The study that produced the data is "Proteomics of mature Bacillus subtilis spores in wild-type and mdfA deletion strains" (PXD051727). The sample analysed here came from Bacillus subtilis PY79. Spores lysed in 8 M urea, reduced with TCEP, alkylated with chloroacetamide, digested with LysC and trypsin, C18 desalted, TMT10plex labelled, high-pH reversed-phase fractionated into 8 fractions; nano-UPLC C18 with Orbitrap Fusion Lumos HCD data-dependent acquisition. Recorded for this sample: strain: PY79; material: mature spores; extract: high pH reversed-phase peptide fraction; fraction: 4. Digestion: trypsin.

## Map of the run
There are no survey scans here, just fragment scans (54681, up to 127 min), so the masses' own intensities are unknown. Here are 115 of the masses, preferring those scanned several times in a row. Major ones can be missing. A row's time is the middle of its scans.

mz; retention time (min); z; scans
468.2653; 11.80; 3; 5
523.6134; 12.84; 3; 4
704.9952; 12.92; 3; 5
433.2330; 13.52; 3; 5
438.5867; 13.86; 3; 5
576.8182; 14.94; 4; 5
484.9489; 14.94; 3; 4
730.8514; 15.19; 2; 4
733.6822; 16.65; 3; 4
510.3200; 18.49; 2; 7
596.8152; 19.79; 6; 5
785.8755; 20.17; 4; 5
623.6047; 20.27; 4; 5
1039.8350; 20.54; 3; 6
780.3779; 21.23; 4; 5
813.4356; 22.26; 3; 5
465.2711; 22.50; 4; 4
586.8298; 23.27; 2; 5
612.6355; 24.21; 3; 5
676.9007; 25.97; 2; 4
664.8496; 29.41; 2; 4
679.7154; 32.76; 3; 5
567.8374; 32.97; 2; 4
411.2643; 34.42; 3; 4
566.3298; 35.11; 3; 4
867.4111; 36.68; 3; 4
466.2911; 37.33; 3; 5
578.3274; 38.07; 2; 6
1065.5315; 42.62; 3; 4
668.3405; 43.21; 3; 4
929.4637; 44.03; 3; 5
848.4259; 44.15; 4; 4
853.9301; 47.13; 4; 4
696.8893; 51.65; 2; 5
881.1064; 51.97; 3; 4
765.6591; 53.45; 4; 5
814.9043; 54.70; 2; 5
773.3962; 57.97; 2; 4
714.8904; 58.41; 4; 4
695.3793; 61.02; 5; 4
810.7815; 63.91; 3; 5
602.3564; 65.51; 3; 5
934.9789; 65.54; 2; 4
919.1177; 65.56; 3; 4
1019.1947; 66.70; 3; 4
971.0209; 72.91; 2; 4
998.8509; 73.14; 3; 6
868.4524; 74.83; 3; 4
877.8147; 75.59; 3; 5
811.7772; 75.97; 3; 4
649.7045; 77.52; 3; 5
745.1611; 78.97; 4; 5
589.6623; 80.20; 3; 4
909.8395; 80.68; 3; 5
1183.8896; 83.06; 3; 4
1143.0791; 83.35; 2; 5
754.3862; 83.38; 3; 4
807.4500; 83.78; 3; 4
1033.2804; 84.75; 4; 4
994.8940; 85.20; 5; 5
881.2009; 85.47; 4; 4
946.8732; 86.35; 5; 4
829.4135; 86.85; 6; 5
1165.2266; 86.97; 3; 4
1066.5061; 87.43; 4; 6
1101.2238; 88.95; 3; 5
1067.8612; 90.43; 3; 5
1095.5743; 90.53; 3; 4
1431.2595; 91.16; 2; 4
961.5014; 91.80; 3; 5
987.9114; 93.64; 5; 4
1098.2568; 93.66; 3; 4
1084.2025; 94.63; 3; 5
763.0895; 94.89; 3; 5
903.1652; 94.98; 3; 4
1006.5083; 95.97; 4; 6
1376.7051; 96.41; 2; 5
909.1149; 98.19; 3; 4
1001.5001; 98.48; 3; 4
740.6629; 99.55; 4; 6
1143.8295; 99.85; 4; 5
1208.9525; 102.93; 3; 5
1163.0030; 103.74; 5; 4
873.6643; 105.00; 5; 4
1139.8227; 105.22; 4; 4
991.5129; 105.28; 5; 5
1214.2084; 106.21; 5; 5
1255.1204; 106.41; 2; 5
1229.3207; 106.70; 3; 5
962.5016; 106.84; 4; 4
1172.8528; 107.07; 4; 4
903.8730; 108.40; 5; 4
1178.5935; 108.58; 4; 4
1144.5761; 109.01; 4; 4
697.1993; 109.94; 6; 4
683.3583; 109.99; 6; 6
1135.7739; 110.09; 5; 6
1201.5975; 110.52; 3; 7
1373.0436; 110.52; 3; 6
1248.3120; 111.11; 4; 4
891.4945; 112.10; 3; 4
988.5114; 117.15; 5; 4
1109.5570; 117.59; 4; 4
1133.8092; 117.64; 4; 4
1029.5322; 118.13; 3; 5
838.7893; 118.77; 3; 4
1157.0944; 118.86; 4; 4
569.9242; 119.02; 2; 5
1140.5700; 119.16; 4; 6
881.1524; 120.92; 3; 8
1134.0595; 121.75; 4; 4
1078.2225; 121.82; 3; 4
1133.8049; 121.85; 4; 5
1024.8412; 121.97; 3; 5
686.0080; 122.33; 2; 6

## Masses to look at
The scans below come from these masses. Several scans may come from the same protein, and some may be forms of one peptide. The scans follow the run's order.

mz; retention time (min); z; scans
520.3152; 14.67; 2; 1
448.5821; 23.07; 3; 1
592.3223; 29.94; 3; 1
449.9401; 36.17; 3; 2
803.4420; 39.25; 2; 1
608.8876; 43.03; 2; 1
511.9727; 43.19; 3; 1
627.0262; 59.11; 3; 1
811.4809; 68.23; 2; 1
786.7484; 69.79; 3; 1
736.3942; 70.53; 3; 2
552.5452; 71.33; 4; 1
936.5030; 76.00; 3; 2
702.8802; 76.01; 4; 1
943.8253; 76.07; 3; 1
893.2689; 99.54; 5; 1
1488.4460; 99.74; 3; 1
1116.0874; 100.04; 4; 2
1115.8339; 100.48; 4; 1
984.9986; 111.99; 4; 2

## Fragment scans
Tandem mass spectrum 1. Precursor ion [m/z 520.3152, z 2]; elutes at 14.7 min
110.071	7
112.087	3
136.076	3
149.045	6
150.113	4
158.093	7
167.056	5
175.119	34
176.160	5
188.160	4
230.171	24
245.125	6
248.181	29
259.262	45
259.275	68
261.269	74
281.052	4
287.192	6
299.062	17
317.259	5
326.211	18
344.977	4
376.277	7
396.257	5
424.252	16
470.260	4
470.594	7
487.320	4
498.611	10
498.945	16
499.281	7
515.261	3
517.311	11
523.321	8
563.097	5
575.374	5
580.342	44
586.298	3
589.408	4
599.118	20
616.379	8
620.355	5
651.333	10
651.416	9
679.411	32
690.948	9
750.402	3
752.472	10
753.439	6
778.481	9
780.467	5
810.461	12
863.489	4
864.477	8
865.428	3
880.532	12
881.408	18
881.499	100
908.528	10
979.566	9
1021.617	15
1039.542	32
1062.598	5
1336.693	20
Interpretation: (+229.16)-GHVGVVSR, 0.99
Protein: Succinate--CoA ligase [ADP-forming] subunit alpha (sucD, P80865)
Marked peaks: 110.071 -> immonium H; 112.087 -> immonium R-NH3; 158.093 -> y1-NH3; 175.119 -> y1; 230.171 -> tag ion; 245.125 -> y2-NH3; 287.192 -> b1; 396.257 -> a2; 424.252 -> b2; 517.311 -> y5; 523.321 -> b3; 580.342 -> b4; 616.379 -> y6; 651.416 -> a5; 679.411 -> b5; 753.439 -> y7; 778.481 -> b6

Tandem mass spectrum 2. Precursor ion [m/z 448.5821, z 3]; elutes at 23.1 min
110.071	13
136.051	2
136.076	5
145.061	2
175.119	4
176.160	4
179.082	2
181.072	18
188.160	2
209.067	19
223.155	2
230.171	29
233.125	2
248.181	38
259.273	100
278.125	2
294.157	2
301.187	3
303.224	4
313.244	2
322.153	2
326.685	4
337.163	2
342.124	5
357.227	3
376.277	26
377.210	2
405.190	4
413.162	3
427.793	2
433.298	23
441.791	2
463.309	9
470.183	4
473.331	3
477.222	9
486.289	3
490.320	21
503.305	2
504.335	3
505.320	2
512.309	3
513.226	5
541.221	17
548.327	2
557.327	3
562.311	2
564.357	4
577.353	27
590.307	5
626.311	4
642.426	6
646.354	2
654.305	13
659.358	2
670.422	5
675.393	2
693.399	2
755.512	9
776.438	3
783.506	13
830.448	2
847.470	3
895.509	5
Interpretation: M(+15.99)GHAGAIISGGK(+229.16), 0.98
Protein: Succinate--CoA ligase [ADP-forming] subunit alpha (sucD, P80865)
Marked peaks: 110.071 -> immonium H; 230.171 -> tag ion; 278.125 -> b3-CH4SO; 337.163 -> internal HAGA; 342.124 -> b3; 376.277 -> y1; 413.162 -> b4; 433.298 -> y2; 470.183 -> b5; 477.222 -> b6-CH4SO; 490.320 -> y3; 513.226 -> a6; 541.221 -> b6; 577.353 -> y4; 590.307 -> b7-CH4SO; 626.311 -> a7; 654.305 -> b7

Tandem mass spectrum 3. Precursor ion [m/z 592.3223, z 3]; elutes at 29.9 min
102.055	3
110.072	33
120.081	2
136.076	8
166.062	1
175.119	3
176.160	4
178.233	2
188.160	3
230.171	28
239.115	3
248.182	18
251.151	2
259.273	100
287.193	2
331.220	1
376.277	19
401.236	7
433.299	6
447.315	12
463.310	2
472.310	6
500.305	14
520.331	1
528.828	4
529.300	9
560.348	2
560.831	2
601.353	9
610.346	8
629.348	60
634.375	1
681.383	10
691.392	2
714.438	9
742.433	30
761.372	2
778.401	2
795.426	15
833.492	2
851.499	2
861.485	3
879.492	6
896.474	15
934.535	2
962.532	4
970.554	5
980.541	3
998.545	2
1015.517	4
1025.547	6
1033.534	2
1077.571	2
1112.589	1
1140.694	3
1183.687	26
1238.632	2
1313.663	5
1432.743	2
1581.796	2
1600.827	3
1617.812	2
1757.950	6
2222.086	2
Interpretation: not identified

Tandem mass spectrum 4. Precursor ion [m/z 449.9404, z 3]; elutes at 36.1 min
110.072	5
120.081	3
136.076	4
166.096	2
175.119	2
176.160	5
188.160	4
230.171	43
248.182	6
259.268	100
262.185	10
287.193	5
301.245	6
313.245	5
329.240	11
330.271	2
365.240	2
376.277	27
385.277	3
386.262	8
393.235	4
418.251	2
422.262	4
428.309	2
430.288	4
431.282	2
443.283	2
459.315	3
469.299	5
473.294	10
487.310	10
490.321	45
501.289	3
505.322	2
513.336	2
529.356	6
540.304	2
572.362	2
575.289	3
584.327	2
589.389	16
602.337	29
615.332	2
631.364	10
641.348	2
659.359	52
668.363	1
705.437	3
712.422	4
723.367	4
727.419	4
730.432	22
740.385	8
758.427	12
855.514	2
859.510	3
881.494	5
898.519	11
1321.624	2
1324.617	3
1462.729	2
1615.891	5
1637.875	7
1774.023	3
Interpretation: (+229.16)-VGTDGVVNK(+229.16) selected as M+1, 0.99
Protein: S-ribosylhomocysteine lyase (luxS, O34667)
Marked peaks: 230.171 -> tag ion; 301.245 -> a1; 329.240 -> b1; 376.277 -> y1; 386.262 -> b2; 459.315 -> a3; 469.299 -> b3-H2O; 473.294 -> y2-NH3; 487.310 -> b3; 490.321 -> y2; 572.362 -> y3-NH3; 584.327 -> b4-H2O; 589.389 -> y3; 602.337 -> b4; 631.364 -> a5; 641.348 -> b5-H2O; 659.359 -> b5; 730.432 -> a6; 758.427 -> b6

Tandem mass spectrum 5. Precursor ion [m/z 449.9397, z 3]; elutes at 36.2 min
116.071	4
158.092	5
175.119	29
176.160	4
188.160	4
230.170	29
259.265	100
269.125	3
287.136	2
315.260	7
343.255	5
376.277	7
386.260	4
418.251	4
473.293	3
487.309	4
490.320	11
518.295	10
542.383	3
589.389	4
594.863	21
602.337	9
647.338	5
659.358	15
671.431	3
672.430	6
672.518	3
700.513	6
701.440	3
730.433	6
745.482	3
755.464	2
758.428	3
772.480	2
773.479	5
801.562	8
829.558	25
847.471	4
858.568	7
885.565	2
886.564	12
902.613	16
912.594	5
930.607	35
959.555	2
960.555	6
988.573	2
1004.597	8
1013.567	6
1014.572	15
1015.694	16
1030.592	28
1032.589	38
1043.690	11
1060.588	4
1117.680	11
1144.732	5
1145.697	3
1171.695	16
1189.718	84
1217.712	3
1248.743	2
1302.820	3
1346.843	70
Interpretation: (+229.16)-VGTDGVVNK(+229.16) selected as M+1, 0.90
Protein: S-ribosylhomocysteine lyase (luxS, O34667)
Marked peaks: 230.170 -> tag ion; 376.277 -> y1; 386.260 -> b2; 473.293 -> y2-NH3; 487.309 -> b3; 490.320 -> y2; 589.389 -> y3; 602.337 -> b4; 659.358 -> b5; 671.431 -> y4-NH3; 672.430 -> y4-NH3 isotope; 730.433 -> a6; 745.482 -> y5; 758.428 -> b6

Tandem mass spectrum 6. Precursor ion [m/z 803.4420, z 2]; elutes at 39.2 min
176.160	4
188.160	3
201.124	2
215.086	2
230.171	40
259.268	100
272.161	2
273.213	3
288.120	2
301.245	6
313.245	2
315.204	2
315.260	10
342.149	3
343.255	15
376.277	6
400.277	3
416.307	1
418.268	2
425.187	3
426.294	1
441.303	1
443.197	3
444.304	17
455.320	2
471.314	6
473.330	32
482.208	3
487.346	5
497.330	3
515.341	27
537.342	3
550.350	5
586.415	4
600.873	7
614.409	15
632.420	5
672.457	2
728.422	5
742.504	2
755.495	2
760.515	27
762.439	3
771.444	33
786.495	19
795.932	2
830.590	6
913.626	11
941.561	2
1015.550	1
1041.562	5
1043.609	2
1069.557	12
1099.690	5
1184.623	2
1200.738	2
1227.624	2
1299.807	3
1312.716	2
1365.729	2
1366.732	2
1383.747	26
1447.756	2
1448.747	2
Interpretation: none found

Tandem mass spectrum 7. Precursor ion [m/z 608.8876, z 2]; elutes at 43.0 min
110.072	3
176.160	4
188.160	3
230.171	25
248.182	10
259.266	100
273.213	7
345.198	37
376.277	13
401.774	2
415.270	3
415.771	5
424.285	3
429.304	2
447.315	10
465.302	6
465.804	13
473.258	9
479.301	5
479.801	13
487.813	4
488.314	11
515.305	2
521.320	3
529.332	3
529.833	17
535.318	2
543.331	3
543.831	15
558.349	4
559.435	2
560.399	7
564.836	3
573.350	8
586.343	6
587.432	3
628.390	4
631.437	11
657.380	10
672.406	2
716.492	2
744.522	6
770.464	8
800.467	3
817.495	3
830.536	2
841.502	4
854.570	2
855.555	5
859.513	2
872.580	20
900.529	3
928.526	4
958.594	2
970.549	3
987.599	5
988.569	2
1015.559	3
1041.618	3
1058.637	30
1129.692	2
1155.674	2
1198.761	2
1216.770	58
Interpretation: (+229.16)-N(+0.98)QIALAK(+229.16), 0.99
Protein: Uncharacterized metal-dependent hydrolase YabD (yabD, P37545)
Marked peaks: 230.171 -> tag ion; 345.198 -> b1; 376.277 -> y1; 429.304 -> y2-H2O; 447.315 -> y2; 473.258 -> b2; 558.349 -> a3; 560.399 -> y3; 586.343 -> b3; 631.437 -> y4; 657.380 -> b4; 744.522 -> y5; 770.464 -> b5; 841.502 -> b6; 855.555 -> y6-NH3; 872.580 -> y6; 1216.770 -> prec

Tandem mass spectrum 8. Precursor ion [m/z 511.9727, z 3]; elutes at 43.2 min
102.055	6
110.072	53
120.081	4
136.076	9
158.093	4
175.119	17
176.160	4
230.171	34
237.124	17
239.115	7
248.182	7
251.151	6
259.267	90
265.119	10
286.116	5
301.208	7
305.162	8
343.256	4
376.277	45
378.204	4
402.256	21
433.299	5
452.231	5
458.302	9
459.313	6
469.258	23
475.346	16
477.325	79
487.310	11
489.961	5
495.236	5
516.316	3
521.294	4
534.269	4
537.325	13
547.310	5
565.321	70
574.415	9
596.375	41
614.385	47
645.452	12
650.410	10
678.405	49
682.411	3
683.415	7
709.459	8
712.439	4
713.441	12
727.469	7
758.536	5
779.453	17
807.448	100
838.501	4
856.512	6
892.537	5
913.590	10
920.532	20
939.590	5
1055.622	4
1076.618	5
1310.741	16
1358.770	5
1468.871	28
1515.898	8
Interpretation: (+229.16)-ATYIELHTK(+229.16), 0.99
Protein: 3'-5' exonuclease DinG (dinG, P54394)
Marked peaks: 102.055 -> immonium E; 110.072 -> immonium H; 136.076 -> immonium Y; 230.171 -> tag ion; 237.124 -> internal TY-CO; 239.115 -> internal HT; 251.151 -> internal LH; 265.119 -> internal TY; 301.208 -> b1; 376.277 -> y1; 378.204 -> internal TYI; 402.256 -> b2; 459.313 -> y2-H2O; 477.325 -> y2; 537.325 -> a3; 547.310 -> b3-H2O; 565.321 -> b3; 596.375 -> y3-H2O; 614.385 -> y3; 650.410 -> a4; 678.405 -> b4; 709.459 -> y4-H2O; 727.469 -> y4; 779.453 -> a5; 807.448 -> b5; 838.501 -> y5-H2O; 856.512 -> y5; 892.537 -> a6; 920.532 -> b6

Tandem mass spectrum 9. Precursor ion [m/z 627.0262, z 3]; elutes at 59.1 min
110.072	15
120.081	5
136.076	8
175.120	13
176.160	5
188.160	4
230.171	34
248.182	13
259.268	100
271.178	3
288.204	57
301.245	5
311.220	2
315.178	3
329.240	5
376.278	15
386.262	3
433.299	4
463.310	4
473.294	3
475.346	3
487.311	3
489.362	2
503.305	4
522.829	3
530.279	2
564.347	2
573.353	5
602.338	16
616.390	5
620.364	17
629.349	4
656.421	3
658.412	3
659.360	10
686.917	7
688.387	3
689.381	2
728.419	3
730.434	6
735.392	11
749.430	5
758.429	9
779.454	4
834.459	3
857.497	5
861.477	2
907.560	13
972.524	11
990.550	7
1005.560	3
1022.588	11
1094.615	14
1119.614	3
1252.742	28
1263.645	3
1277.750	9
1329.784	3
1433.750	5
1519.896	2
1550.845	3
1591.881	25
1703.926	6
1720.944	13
Interpretation: (+229.16)-VGTDGVVN(+0.98)K(+229.16)FDIR, 0.99
Protein: S-ribosylhomocysteine lyase (luxS, O34667)
Marked peaks: 120.081 -> immonium F; 175.120 -> y1; 230.171 -> tag ion; 271.178 -> y2-NH3; 288.204 -> y2; 301.245 -> a1; 329.240 -> b1; 386.262 -> b2; 487.311 -> b3; 602.338 -> b4; 620.364 -> internal N(+0.98)K(+229.16)F; 659.360 -> b5; 730.434 -> a6; 735.392 -> internal N(+0.98)K(+229.16)FD; 758.429 -> b6; 857.497 -> b7; 907.560 -> y5; 972.524 -> b8; 1005.560 -> y6-NH3; 1022.588 -> y6; 1277.750 -> y9; 1329.784 -> b9; 1550.845 -> y12; 1591.881 -> b11

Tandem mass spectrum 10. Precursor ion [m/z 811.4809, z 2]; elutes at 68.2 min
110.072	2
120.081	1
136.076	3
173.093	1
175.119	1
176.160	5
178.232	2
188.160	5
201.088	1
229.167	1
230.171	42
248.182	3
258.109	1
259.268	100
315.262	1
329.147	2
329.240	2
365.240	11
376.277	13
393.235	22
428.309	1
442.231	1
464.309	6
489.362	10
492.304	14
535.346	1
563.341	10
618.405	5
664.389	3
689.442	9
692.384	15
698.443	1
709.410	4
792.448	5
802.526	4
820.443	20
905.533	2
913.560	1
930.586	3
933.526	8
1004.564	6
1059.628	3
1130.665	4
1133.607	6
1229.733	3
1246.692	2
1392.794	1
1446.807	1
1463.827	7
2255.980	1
Interpretation: (+229.16)-YVAEQIAELK(+229.16), 0.99
Protein: Uncharacterized metal-dependent hydrolase YabD (yabD, P37545)
Marked peaks: 136.076 -> immonium Y; 173.093 -> internal AE-CO; 201.088 -> internal AE; 230.171 -> tag ion; 258.109 -> internal EQ; 329.147 -> internal AEQ; 365.240 -> a1; 376.277 -> y1; 393.235 -> b1; 442.231 -> internal AEQI; 464.309 -> a2; 489.362 -> y2; 492.304 -> b2; 535.346 -> a3; 563.341 -> b3; 618.405 -> y3; 664.389 -> a4; 689.442 -> y4; 692.384 -> b4; 792.448 -> a5; 802.526 -> y5; 820.443 -> b5; 905.533 -> a6; 913.560 -> y6-NH3; 930.586 -> y6; 933.526 -> b6; 1004.564 -> b7; 1059.628 -> y7; 1130.665 -> y8; 1133.607 -> b8; 1229.733 -> y9; 1246.692 -> b9

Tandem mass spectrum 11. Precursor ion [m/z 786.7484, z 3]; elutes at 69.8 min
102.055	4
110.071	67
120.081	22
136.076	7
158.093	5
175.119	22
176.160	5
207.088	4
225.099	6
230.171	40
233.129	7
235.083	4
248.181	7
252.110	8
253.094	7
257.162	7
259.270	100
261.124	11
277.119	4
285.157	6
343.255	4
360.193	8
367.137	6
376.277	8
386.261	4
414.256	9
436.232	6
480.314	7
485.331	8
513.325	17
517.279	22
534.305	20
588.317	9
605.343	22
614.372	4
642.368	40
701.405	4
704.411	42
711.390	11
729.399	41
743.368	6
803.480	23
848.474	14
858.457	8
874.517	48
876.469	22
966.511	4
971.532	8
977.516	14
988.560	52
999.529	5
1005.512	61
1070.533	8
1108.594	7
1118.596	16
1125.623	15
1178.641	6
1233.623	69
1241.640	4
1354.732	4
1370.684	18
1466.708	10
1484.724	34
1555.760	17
Interpretation: (+229.16)-PSVESFELDHNAVVAPYVR, 0.99
Protein: S-ribosylhomocysteine lyase (luxS, O34667)
Marked peaks: 102.055 -> immonium E; 110.071 -> immonium H; 120.081 -> immonium F; 136.076 -> immonium Y; 158.093 -> y1-NH3; 175.119 -> y1; 225.099 -> internal DH-CO; 230.171 -> tag ion; 233.129 -> internal PY-CO; 252.110 -> internal HN; 253.094 -> internal DH; 257.162 -> y2-NH3; 261.124 -> internal PY; 277.119 -> internal FE; 285.157 -> internal NAV; 360.193 -> internal PYV; 367.137 -> internal DHN; 386.261 -> a2; 414.256 -> b2; 485.331 -> a3; 513.325 -> b3; 517.279 -> y4-NH3; 534.305 -> y4; 588.317 -> y5-NH3; 605.343 -> y5; 614.372 -> a4; 642.368 -> b4; 701.405 -> a5; 704.411 -> y6; 711.390 -> b5-H2O; 729.399 -> b5; 803.480 -> y7; 848.474 -> a6; 858.457 -> b6-H2O; 874.517 -> y8; 876.469 -> b6; 971.532 -> y9-NH3; 977.516 -> a7; 988.560 -> y9; 1005.512 -> b7; 1108.594 -> y10-NH3; 1118.596 -> b8; 1125.623 -> y10; 1233.623 -> b9; 1370.684 -> b10; 1466.708 -> b11-H2O; 1484.724 -> b11; 1555.760 -> b12

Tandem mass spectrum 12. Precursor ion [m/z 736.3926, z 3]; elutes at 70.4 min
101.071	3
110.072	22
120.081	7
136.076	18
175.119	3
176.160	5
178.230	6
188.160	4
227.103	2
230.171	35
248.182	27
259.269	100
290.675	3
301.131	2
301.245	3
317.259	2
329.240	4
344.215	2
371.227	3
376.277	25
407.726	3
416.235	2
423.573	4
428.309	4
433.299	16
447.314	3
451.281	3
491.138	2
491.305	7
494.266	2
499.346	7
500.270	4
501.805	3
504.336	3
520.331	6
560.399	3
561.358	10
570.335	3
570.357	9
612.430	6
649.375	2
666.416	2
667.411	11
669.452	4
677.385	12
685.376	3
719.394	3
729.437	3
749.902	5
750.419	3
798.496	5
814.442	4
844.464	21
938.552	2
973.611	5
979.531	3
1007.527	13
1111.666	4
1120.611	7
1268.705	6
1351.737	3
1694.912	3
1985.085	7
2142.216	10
Interpretation: (+229.16)-VVAIGEM(+15.99)GLDYHWDK(+229.16), 0.99
Protein: Uncharacterized metal-dependent hydrolase YabD (yabD, P37545)
Marked peaks: 110.072 -> immonium H; 136.076 -> immonium Y; 230.171 -> tag ion; 301.245 -> a1; 329.240 -> b1; 376.277 -> y1; 407.726 -> y4++; 428.309 -> b2; 491.305 -> y2; 499.346 -> b3; 612.430 -> b4; 669.452 -> b5; 677.385 -> y3; 798.496 -> b6; 814.442 -> y4; 938.552 -> b8-CH4SO

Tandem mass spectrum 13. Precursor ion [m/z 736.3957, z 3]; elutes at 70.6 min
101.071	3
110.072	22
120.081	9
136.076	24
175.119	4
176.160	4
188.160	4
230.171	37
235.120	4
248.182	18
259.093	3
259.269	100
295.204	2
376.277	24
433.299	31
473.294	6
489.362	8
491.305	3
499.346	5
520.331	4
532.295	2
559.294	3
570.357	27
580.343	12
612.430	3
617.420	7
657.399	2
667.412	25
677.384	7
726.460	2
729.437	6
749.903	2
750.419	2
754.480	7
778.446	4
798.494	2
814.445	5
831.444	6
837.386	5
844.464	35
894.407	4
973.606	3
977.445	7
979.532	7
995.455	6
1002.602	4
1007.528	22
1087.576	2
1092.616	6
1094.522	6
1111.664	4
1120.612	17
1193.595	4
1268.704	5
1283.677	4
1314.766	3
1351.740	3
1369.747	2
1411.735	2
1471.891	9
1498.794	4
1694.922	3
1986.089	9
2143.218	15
The same precursor as scan 12 and at about the same time. The peaks in common include that scan's b3, b4, b6, y1, y2, y3 and y4.
Interpretation: (+229.16)-VVAIGEM(+15.99)GLDYHWDK(+229.16), 0.90
Protein: Uncharacterized metal-dependent hydrolase YabD (yabD, P37545)
Marked peaks: 110.072 -> immonium H; 136.076 -> immonium Y; 230.171 -> tag ion; 376.277 -> y1; 473.294 -> y2-H2O; 491.305 -> y2; 499.346 -> b3; 612.430 -> b4; 677.384 -> y3; 798.494 -> b6; 814.445 -> y4

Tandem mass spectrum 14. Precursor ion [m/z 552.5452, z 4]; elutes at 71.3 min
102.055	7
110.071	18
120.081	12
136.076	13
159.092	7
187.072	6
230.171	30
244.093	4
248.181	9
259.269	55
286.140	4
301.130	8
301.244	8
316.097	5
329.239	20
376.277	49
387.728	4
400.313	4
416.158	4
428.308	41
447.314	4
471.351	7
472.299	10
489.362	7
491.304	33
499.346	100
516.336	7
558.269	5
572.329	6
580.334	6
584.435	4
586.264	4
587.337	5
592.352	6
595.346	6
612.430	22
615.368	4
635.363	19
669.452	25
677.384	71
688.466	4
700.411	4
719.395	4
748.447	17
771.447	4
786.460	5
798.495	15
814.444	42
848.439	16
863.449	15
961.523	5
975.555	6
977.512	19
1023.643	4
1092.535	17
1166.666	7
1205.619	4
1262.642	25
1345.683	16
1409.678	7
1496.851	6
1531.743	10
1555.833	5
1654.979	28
The same neutral mass as scan 12, in a different charge state. Shared peaks include scan 12's b3, b4, b5, b6, y1, y2, y3 and y4.
Interpretation: (+229.16)-VVAIGEM(+15.99)GLDYHWDK(+229.16), 0.99
Protein: Uncharacterized metal-dependent hydrolase YabD (yabD, P37545)
Marked peaks: 102.055 -> immonium E; 110.071 -> immonium H; 136.076 -> immonium Y; 159.092 -> immonium W; 187.072 -> internal GE; 230.171 -> tag ion; 286.140 -> internal GLD; 301.130 -> internal YH; 301.244 -> a1; 329.239 -> b1; 376.277 -> y1; 400.313 -> a2; 416.158 -> internal DYH; 428.308 -> b2; 471.351 -> a3; 491.304 -> y2; 499.346 -> b3; 584.435 -> a4; 612.430 -> b4; 669.452 -> b5; 677.384 -> y3; 798.495 -> b6; 814.444 -> y4; 977.512 -> y5; 1092.535 -> y6; 1166.666 -> b10-CH4SO; 1205.619 -> y7; 1262.642 -> y8; 1345.683 -> y9-CH4SO; 1409.678 -> y9; 1531.743 -> y11-CH4SO

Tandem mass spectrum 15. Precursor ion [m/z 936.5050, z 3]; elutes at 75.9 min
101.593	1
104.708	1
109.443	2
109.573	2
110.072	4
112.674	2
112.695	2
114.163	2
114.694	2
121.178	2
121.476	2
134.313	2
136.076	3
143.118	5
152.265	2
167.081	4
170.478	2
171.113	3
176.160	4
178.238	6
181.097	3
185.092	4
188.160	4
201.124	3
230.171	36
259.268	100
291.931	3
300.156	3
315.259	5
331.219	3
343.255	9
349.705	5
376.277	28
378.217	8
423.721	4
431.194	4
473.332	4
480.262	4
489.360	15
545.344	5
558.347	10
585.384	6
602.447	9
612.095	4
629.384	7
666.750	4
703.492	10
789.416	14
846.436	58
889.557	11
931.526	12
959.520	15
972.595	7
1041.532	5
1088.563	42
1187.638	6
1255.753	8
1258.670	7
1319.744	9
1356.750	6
Interpretation: (+229.16)-TLNAC(+57.02)GIEVAETPSVM(+15.99)GETLIK(+229.16), 0.99
Protein: Succinate--CoA ligase [ADP-forming] subunit alpha (sucD, P80865)
Marked peaks: 143.118 -> internal GI-CO; 167.081 -> internal PS-H2O; 171.113 -> internal GI; 185.092 -> internal PS; 230.171 -> tag ion; 300.156 -> internal GIE; 331.219 -> b1; 376.277 -> y1; 431.194 -> internal PSVM(+15.99); 489.360 -> y2; 558.347 -> b3; 602.447 -> y3; 629.384 -> b4; 703.492 -> y4; 789.416 -> b5; 846.436 -> b6; 889.557 -> y6; 931.526 -> a7; 959.520 -> b7; 972.595 -> y7-CH4SO; 1088.563 -> b8; 1187.638 -> b9; 1255.753 -> y10-CH4SO; 1258.670 -> b10; 1319.744 -> y10

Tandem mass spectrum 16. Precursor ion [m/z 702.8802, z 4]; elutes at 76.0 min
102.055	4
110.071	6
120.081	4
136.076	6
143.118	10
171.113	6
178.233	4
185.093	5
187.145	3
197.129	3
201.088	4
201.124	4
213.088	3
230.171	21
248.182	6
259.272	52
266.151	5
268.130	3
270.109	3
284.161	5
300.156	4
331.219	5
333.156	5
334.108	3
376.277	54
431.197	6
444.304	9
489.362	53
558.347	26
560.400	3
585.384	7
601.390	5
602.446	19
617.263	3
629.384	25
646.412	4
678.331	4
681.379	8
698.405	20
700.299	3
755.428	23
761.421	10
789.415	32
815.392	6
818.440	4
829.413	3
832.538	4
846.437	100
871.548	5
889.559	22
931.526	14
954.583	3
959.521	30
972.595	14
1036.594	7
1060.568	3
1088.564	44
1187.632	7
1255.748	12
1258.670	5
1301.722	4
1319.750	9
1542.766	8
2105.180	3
Interpretation: (+229.16)-TLNAC(+57.02)GIEVAETPSVM(+15.99)GETLIK(+229.16) selected as M+1, 0.99
Protein: Succinate--CoA ligase [ADP-forming] subunit alpha (sucD, P80865)
Marked peaks: 102.055 -> immonium E; 143.118 -> internal GI-CO; 171.113 -> internal GI; 185.093 -> internal PS; 201.088 -> internal AE; 230.171 -> tag ion; 266.151 -> internal PSV-H2O; 284.161 -> internal PSV; 300.156 -> internal GIE; 331.219 -> b1; 334.108 -> internal M(+15.99)GE; 376.277 -> y1; 431.197 -> internal PSVM(+15.99); 444.304 -> b2; 489.362 -> y2; 558.347 -> b3; 601.390 -> a4; 602.446 -> y3; 617.263 -> internal PSVM(+15.99)GE; 629.384 -> b4; 761.421 -> a5; 789.415 -> b5; 818.440 -> a6; 829.413 -> b6-NH3; 832.538 -> y5; 846.437 -> b6; 871.548 -> y6-H2O; 889.559 -> y6; 931.526 -> a7; 959.521 -> b7; 972.595 -> y7-CH4SO; 1036.594 -> y7; 1060.568 -> a8; 1088.564 -> b8; 1187.632 -> b9; 1255.748 -> y10-CH4SO; 1258.670 -> b10; 1319.750 -> y10

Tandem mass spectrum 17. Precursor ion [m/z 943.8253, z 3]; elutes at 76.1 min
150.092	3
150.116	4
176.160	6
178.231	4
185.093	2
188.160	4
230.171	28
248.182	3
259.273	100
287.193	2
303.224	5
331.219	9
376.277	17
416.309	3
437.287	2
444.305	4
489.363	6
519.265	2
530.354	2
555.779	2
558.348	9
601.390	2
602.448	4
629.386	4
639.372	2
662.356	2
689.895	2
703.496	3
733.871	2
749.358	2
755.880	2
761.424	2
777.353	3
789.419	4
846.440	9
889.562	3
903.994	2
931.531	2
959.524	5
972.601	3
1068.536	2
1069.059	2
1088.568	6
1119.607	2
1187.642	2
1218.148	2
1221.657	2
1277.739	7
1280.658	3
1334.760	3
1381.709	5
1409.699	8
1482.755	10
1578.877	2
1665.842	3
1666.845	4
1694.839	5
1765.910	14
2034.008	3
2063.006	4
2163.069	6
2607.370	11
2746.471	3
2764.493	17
Interpretation: not identified

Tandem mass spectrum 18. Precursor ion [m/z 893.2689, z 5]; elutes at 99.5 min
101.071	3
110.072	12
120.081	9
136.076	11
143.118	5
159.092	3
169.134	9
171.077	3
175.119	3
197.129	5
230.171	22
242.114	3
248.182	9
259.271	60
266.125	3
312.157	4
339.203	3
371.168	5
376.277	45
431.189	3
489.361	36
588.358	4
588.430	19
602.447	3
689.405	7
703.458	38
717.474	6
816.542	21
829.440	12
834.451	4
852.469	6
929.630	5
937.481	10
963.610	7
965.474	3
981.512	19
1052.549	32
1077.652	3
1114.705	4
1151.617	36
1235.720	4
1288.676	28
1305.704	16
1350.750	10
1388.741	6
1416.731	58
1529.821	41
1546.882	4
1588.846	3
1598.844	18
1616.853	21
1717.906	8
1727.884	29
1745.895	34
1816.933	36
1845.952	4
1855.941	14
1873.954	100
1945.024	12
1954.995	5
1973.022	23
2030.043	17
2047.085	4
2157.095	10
Interpretation: (+229.16)-SGTLTYEAVHQLSEAGVGQSTAVGIGGDPVN(+0.98)GTNFIDVLK(+229.16) selected as M+1, 0.85; or another sequence or form, 0.15
Protein: Succinate--CoA ligase [ADP-forming] subunit alpha (sucD, P80865)
Marked peaks: 101.071 -> immonium Q; 110.072 -> immonium H; 120.081 -> immonium F; 136.076 -> immonium Y; 169.134 -> internal PV-CO; 197.129 -> internal PV; 230.171 -> tag ion; 266.125 -> internal HQ; 312.157 -> internal DPV; 376.277 -> y1; 489.361 -> y2; 588.358 -> b4; 588.430 -> y3; 689.405 -> b5; 703.458 -> y4; 816.542 -> y5; 834.451 -> b6-H2O; 852.469 -> b6; 937.481 -> b16++; 963.610 -> y6; 981.512 -> b7; 1052.549 -> b8; 1077.652 -> y7; 1151.617 -> b9; 1235.720 -> y9; 1288.676 -> b10; 1350.750 -> y10; 1388.741 -> a11; 1416.731 -> b11; 1529.821 -> b12; 1546.882 -> y12; 1598.844 -> b13-H2O; 1616.853 -> b13; 1717.906 -> a14; 1727.884 -> b14-H2O; 1745.895 -> b14; 1816.933 -> b15; 1845.952 -> a16; 1855.941 -> b16-H2O; 1873.954 -> b16; 1945.024 -> a17; 1954.995 -> b17-H2O; 1973.022 -> b17; 2030.043 -> b18

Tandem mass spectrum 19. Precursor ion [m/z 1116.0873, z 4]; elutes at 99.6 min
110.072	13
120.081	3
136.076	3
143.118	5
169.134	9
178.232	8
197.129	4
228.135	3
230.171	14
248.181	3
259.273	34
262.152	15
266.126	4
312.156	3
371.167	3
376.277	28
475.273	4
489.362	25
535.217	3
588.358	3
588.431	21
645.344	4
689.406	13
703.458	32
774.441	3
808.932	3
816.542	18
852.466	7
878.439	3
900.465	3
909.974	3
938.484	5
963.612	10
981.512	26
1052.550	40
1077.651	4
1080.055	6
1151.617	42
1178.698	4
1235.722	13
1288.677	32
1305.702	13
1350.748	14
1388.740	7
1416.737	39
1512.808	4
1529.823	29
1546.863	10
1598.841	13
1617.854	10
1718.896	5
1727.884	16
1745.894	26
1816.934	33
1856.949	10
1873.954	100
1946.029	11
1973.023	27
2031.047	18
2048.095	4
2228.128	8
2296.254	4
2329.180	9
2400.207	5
Interpretation: (+229.16)-SGTLTYEAVHQLSEAGVGQSTAVGIGGDPVN(+0.98)GTNFIDVLK(+229.16), 0.90
Protein: Succinate--CoA ligase [ADP-forming] subunit alpha (sucD, P80865)
Marked peaks: 110.072 -> immonium H; 120.081 -> immonium F; 136.076 -> immonium Y; 169.134 -> internal PV-CO; 197.129 -> internal PV; 228.135 -> internal AGV; 230.171 -> tag ion; 266.126 -> internal HQ; 312.156 -> internal DPV; 376.277 -> y1; 475.273 -> b3; 489.362 -> y2; 588.358 -> b4; 588.431 -> y3; 689.406 -> b5; 703.458 -> y4; 808.932 -> b13++; 816.542 -> y5; 852.466 -> b6; 900.465 -> b15-NH3++; 963.612 -> y6; 981.512 -> b7; 1052.550 -> b8; 1077.651 -> y7; 1151.617 -> b9; 1178.698 -> y8; 1235.722 -> y9; 1288.677 -> b10; 1350.748 -> y10; 1388.740 -> a11; 1416.737 -> b11; 1529.823 -> b12; 1546.863 -> y12; 1598.841 -> b13-H2O; 1727.884 -> b14-H2O; 1745.894 -> b14; 1816.934 -> b15; 1873.954 -> b16; 1973.023 -> b17; 2228.128 -> b20-NH3; 2400.207 -> b22-NH3

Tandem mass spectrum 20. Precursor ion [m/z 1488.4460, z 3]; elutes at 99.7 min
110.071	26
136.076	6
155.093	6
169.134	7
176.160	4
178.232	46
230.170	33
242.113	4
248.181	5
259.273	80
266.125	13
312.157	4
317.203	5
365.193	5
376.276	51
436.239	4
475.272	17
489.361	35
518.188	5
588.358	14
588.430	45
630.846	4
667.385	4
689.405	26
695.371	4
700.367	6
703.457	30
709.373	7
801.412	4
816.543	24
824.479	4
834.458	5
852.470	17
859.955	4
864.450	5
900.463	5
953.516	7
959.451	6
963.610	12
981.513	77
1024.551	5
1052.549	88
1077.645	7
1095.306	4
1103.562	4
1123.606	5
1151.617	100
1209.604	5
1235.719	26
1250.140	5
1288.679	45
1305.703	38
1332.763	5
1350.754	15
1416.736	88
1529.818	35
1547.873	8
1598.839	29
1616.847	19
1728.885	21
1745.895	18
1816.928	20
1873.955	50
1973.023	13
Interpretation: (+229.16)-SGTLTYEAVHQLSEAGVGQSTAVGIGGDPVN(+0.98)GTNFIDVLK(+229.16) selected as M+2, 0.90
Protein: Succinate--CoA ligase [ADP-forming] subunit alpha (sucD, P80865)
Marked peaks: 110.071 -> immonium H; 136.076 -> immonium Y; 230.170 -> tag ion; 266.125 -> internal HQ; 312.157 -> internal DPV; 317.203 -> b1; 365.193 -> internal VHQ; 376.276 -> y1; 475.272 -> b3; 489.361 -> y2; 588.358 -> b4; 588.430 -> y3; 689.405 -> b5; 703.457 -> y4; 816.543 -> y5; 824.479 -> a6; 834.458 -> b6-H2O; 852.470 -> b6; 864.450 -> b14-H2O++; 900.463 -> b15-NH3++; 953.516 -> a7; 963.610 -> y6; 981.513 -> b7; 1024.551 -> a8; 1052.549 -> b8; 1077.645 -> y7; 1151.617 -> b9; 1235.719 -> y9; 1250.140 -> b23-NH3++; 1288.679 -> b10; 1350.754 -> y10; 1416.736 -> b11; 1529.818 -> b12; 1598.839 -> b13-H2O; 1616.847 -> b13; 1745.895 -> b14; 1816.928 -> b15; 1873.955 -> b16; 1973.023 -> b17

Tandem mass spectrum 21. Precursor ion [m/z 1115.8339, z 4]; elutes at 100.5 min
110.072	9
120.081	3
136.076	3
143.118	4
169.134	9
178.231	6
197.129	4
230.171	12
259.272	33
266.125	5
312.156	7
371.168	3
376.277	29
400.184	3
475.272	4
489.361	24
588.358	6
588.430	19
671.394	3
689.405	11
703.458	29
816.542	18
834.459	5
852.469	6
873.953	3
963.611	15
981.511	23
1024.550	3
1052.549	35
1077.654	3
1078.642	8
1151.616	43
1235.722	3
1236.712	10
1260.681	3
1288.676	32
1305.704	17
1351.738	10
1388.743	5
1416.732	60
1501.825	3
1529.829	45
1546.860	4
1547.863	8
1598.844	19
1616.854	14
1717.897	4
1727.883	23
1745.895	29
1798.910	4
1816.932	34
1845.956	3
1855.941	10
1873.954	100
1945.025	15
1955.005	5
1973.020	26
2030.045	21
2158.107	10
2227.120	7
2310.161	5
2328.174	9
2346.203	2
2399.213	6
Relative to scan 19, the neutral mass is about 1.01 Da lighter. Shared peaks include scan 19's y1, y2, y3, y4, y5, y6, y7 and y9.
Interpretation: (+229.16)-SGTLTYEAVHQLSEAGVGQSTAVGIGGDPVNGTNFIDVLK(+229.16), 0.90
Protein: Succinate--CoA ligase [ADP-forming] subunit alpha (sucD, P80865)
Marked peaks: 110.072 -> immonium H; 120.081 -> immonium F; 136.076 -> immonium Y; 169.134 -> internal PV-CO; 197.129 -> internal PV; 230.171 -> tag ion; 266.125 -> internal HQ; 312.156 -> internal DPV; 376.277 -> y1; 475.272 -> b3; 489.361 -> y2; 588.358 -> b4; 588.430 -> y3; 671.394 -> b5-H2O; 689.405 -> b5; 703.458 -> y4; 816.542 -> y5; 834.459 -> b6-H2O; 852.469 -> b6; 963.611 -> y6; 981.511 -> b7; 1024.550 -> a8; 1052.549 -> b8; 1077.654 -> y7; 1151.616 -> b9; 1235.722 -> y9; 1260.681 -> a10; 1288.676 -> b10; 1388.743 -> a11; 1416.732 -> b11; 1501.825 -> a12; 1529.829 -> b12; 1598.844 -> b13-H2O; 1616.854 -> b13; 1717.897 -> a14; 1727.883 -> b14-H2O; 1745.895 -> b14; 1798.910 -> b15-H2O; 1816.932 -> b15; 1845.956 -> a16; 1855.941 -> b16-H2O; 1873.954 -> b16; 1945.025 -> a17; 1955.005 -> b17-H2O; 1973.020 -> b17; 2030.045 -> b18; 2158.107 -> b19; 2227.120 -> b20-H2O; 2328.174 -> b21-H2O; 2346.203 -> b21; 2399.213 -> b22-H2O

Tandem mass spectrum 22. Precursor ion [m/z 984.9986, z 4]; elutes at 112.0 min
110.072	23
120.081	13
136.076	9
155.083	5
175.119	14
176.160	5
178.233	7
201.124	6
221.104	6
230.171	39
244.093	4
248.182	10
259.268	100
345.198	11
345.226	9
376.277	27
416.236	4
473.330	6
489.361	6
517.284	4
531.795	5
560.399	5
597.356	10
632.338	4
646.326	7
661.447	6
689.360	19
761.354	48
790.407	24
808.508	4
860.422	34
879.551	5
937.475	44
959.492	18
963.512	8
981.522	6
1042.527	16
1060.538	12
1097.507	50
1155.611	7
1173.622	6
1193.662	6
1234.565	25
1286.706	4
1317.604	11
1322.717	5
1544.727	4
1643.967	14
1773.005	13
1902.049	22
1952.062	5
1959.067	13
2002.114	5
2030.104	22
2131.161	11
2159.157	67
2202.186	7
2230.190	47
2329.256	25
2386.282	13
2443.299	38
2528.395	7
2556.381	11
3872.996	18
Interpretation: (+229.16)-DATEDVVTILK(+229.16)EEGAEAVGGIM(+15.99)HC(+57.02)FTGSAEVAR, 0.99
Protein: Uncharacterized metal-dependent hydrolase YabD (yabD, P37545)
Marked peaks: 110.072 -> immonium H; 120.081 -> immonium F; 175.119 -> y1; 201.124 -> internal VT; 230.171 -> tag ion; 345.198 -> b1; 345.226 -> y3; 416.236 -> b2; 517.284 -> b3; 632.338 -> y6; 646.326 -> b4; 689.360 -> y7; 761.354 -> b5; 790.407 -> y8; 860.422 -> b6; 937.475 -> y9; 959.492 -> b7; 1042.527 -> b8-H2O; 1060.538 -> b8; 1097.507 -> y10; 1155.611 -> b9-H2O; 1173.622 -> b9; 1234.565 -> y11; 1286.706 -> b10; 1317.604 -> y12-CH4SO; 1544.727 -> y15-CH4SO; 1643.967 -> b11; 1773.005 -> b12; 1902.049 -> b13; 1959.067 -> b14; 2002.114 -> a15; 2030.104 -> b15; 2131.161 -> a16; 2159.157 -> b16; 2202.186 -> a17; 2230.190 -> b17; 2329.256 -> b18; 2386.282 -> b19; 2443.299 -> b20; 2528.395 -> a21; 2556.381 -> b21

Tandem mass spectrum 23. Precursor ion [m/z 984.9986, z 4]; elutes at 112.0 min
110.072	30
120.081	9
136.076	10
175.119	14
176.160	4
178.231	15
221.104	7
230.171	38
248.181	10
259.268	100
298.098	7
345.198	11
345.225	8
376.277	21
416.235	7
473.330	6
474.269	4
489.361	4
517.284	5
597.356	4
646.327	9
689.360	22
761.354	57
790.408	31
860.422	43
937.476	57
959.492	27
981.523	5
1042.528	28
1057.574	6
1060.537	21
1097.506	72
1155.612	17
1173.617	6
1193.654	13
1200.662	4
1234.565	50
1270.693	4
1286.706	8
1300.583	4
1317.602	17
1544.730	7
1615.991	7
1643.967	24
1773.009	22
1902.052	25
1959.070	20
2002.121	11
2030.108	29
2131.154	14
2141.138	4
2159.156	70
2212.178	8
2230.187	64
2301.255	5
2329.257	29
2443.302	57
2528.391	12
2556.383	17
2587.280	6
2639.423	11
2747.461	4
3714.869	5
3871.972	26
Same precursor as scan 22 and at about the same time. The peaks in common include scan 22's b21, y1, y3, y7, y8, y9, y10 and y11.
Interpretation: (+229.16)-DATEDVVTILK(+229.16)EEGAEAVGGIM(+15.99)HC(+57.02)FTGSAEVAR, 0.99
Protein: Uncharacterized metal-dependent hydrolase YabD (yabD, P37545)
Marked peaks: 110.072 -> immonium H; 120.081 -> immonium F; 175.119 -> y1; 230.171 -> tag ion; 298.098 -> internal HC(+57.02); 345.198 -> b1; 345.225 -> y3; 416.235 -> b2; 474.269 -> y4; 517.284 -> b3; 646.327 -> b4; 689.360 -> y7; 761.354 -> b5; 790.408 -> y8; 860.422 -> b6; 937.476 -> y9; 959.492 -> b7; 1042.528 -> b8-H2O; 1060.537 -> b8; 1097.506 -> y10; 1155.612 -> b9-H2O; 1173.617 -> b9; 1193.654 -> b19++; 1234.565 -> y11; 1286.706 -> b10; 1317.602 -> y12-CH4SO; 1544.730 -> y15-CH4SO; 1643.967 -> b11; 1773.009 -> b12; 1902.052 -> b13; 1959.070 -> b14; 2002.121 -> a15; 2030.108 -> b15; 2131.154 -> a16; 2141.138 -> b16-H2O; 2159.156 -> b16; 2212.178 -> b17-H2O; 2230.187 -> b17; 2301.255 -> a18; 2329.257 -> b18; 2443.302 -> b20; 2528.391 -> a21; 2556.383 -> b21; 2587.280 -> y23-CH4SO; 2639.423 -> b22-CH4SO

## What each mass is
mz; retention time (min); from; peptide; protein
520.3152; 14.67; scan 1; (+229.16)-GHVGVVSR; sucD
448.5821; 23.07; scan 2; M(+15.99)GHAGAIISGGK(+229.16); sucD
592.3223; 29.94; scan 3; unlabelled; -
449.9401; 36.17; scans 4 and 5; (+229.16)-VGTDGVVNK(+229.16) selected as M+1; luxS
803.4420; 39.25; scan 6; unlabelled; -
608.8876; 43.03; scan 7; (+229.16)-N(+0.98)QIALAK(+229.16); yabD
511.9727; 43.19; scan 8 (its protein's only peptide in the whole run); (+229.16)-ATYIELHTK(+229.16); dinG (rests on one peptide)
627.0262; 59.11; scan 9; (+229.16)-VGTDGVVN(+0.98)K(+229.16)FDIR; luxS
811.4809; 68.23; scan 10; (+229.16)-YVAEQIAELK(+229.16); yabD
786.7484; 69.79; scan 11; (+229.16)-PSVESFELDHNAVVAPYVR; luxS
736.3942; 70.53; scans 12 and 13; (+229.16)-VVAIGEM(+15.99)GLDYHWDK(+229.16); yabD
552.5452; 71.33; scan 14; (+229.16)-VVAIGEM(+15.99)GLDYHWDK(+229.16); yabD
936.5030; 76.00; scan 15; (+229.16)-TLNAC(+57.02)GIEVAETPSVM(+15.99)GETLIK(+229.16); sucD
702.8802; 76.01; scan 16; (+229.16)-TLNAC(+57.02)GIEVAETPSVM(+15.99)GETLIK(+229.16) selected as M+1; sucD
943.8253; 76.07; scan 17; unlabelled; -
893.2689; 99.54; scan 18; (+229.16)-SGTLTYEAVHQLSEAGVGQSTAVGIGGDPVN(+0.98)GTNFIDVLK(+229.16) selected as M+1; sucD
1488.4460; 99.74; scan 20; (+229.16)-SGTLTYEAVHQLSEAGVGQSTAVGIGGDPVN(+0.98)GTNFIDVLK(+229.16) selected as M+2; sucD
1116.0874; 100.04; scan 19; (+229.16)-SGTLTYEAVHQLSEAGVGQSTAVGIGGDPVN(+0.98)GTNFIDVLK(+229.16); sucD
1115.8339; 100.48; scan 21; (+229.16)-SGTLTYEAVHQLSEAGVGQSTAVGIGGDPVNGTNFIDVLK(+229.16); sucD
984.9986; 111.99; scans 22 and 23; (+229.16)-DATEDVVTILK(+229.16)EEGAEAVGGIM(+15.99)HC(+57.02)FTGSAEVAR; yabD

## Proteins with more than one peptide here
- Scans 1, 2, 15, 16, 18, 19, 20 and 21: 4 peptides of Succinate--CoA ligase [ADP-forming] subunit alpha (sucD, P80865). These scans cover residues 146-193, 245-256 and 265-286 of its 300 residues.
- Scans 4, 5, 9 and 11: 3 peptides of S-ribosylhomocysteine lyase (luxS, O34667). These scans cover residues 2-20 and 27-39 of its 157 residues.
- Scans 7, 10, 12, 13, 14, 22 and 23: 4 peptides of Uncharacterized metal-dependent hydrolase YabD (yabD, P37545). These scans cover residues 87-101, 113-119, 131-163 and 224-233 of its 255 residues.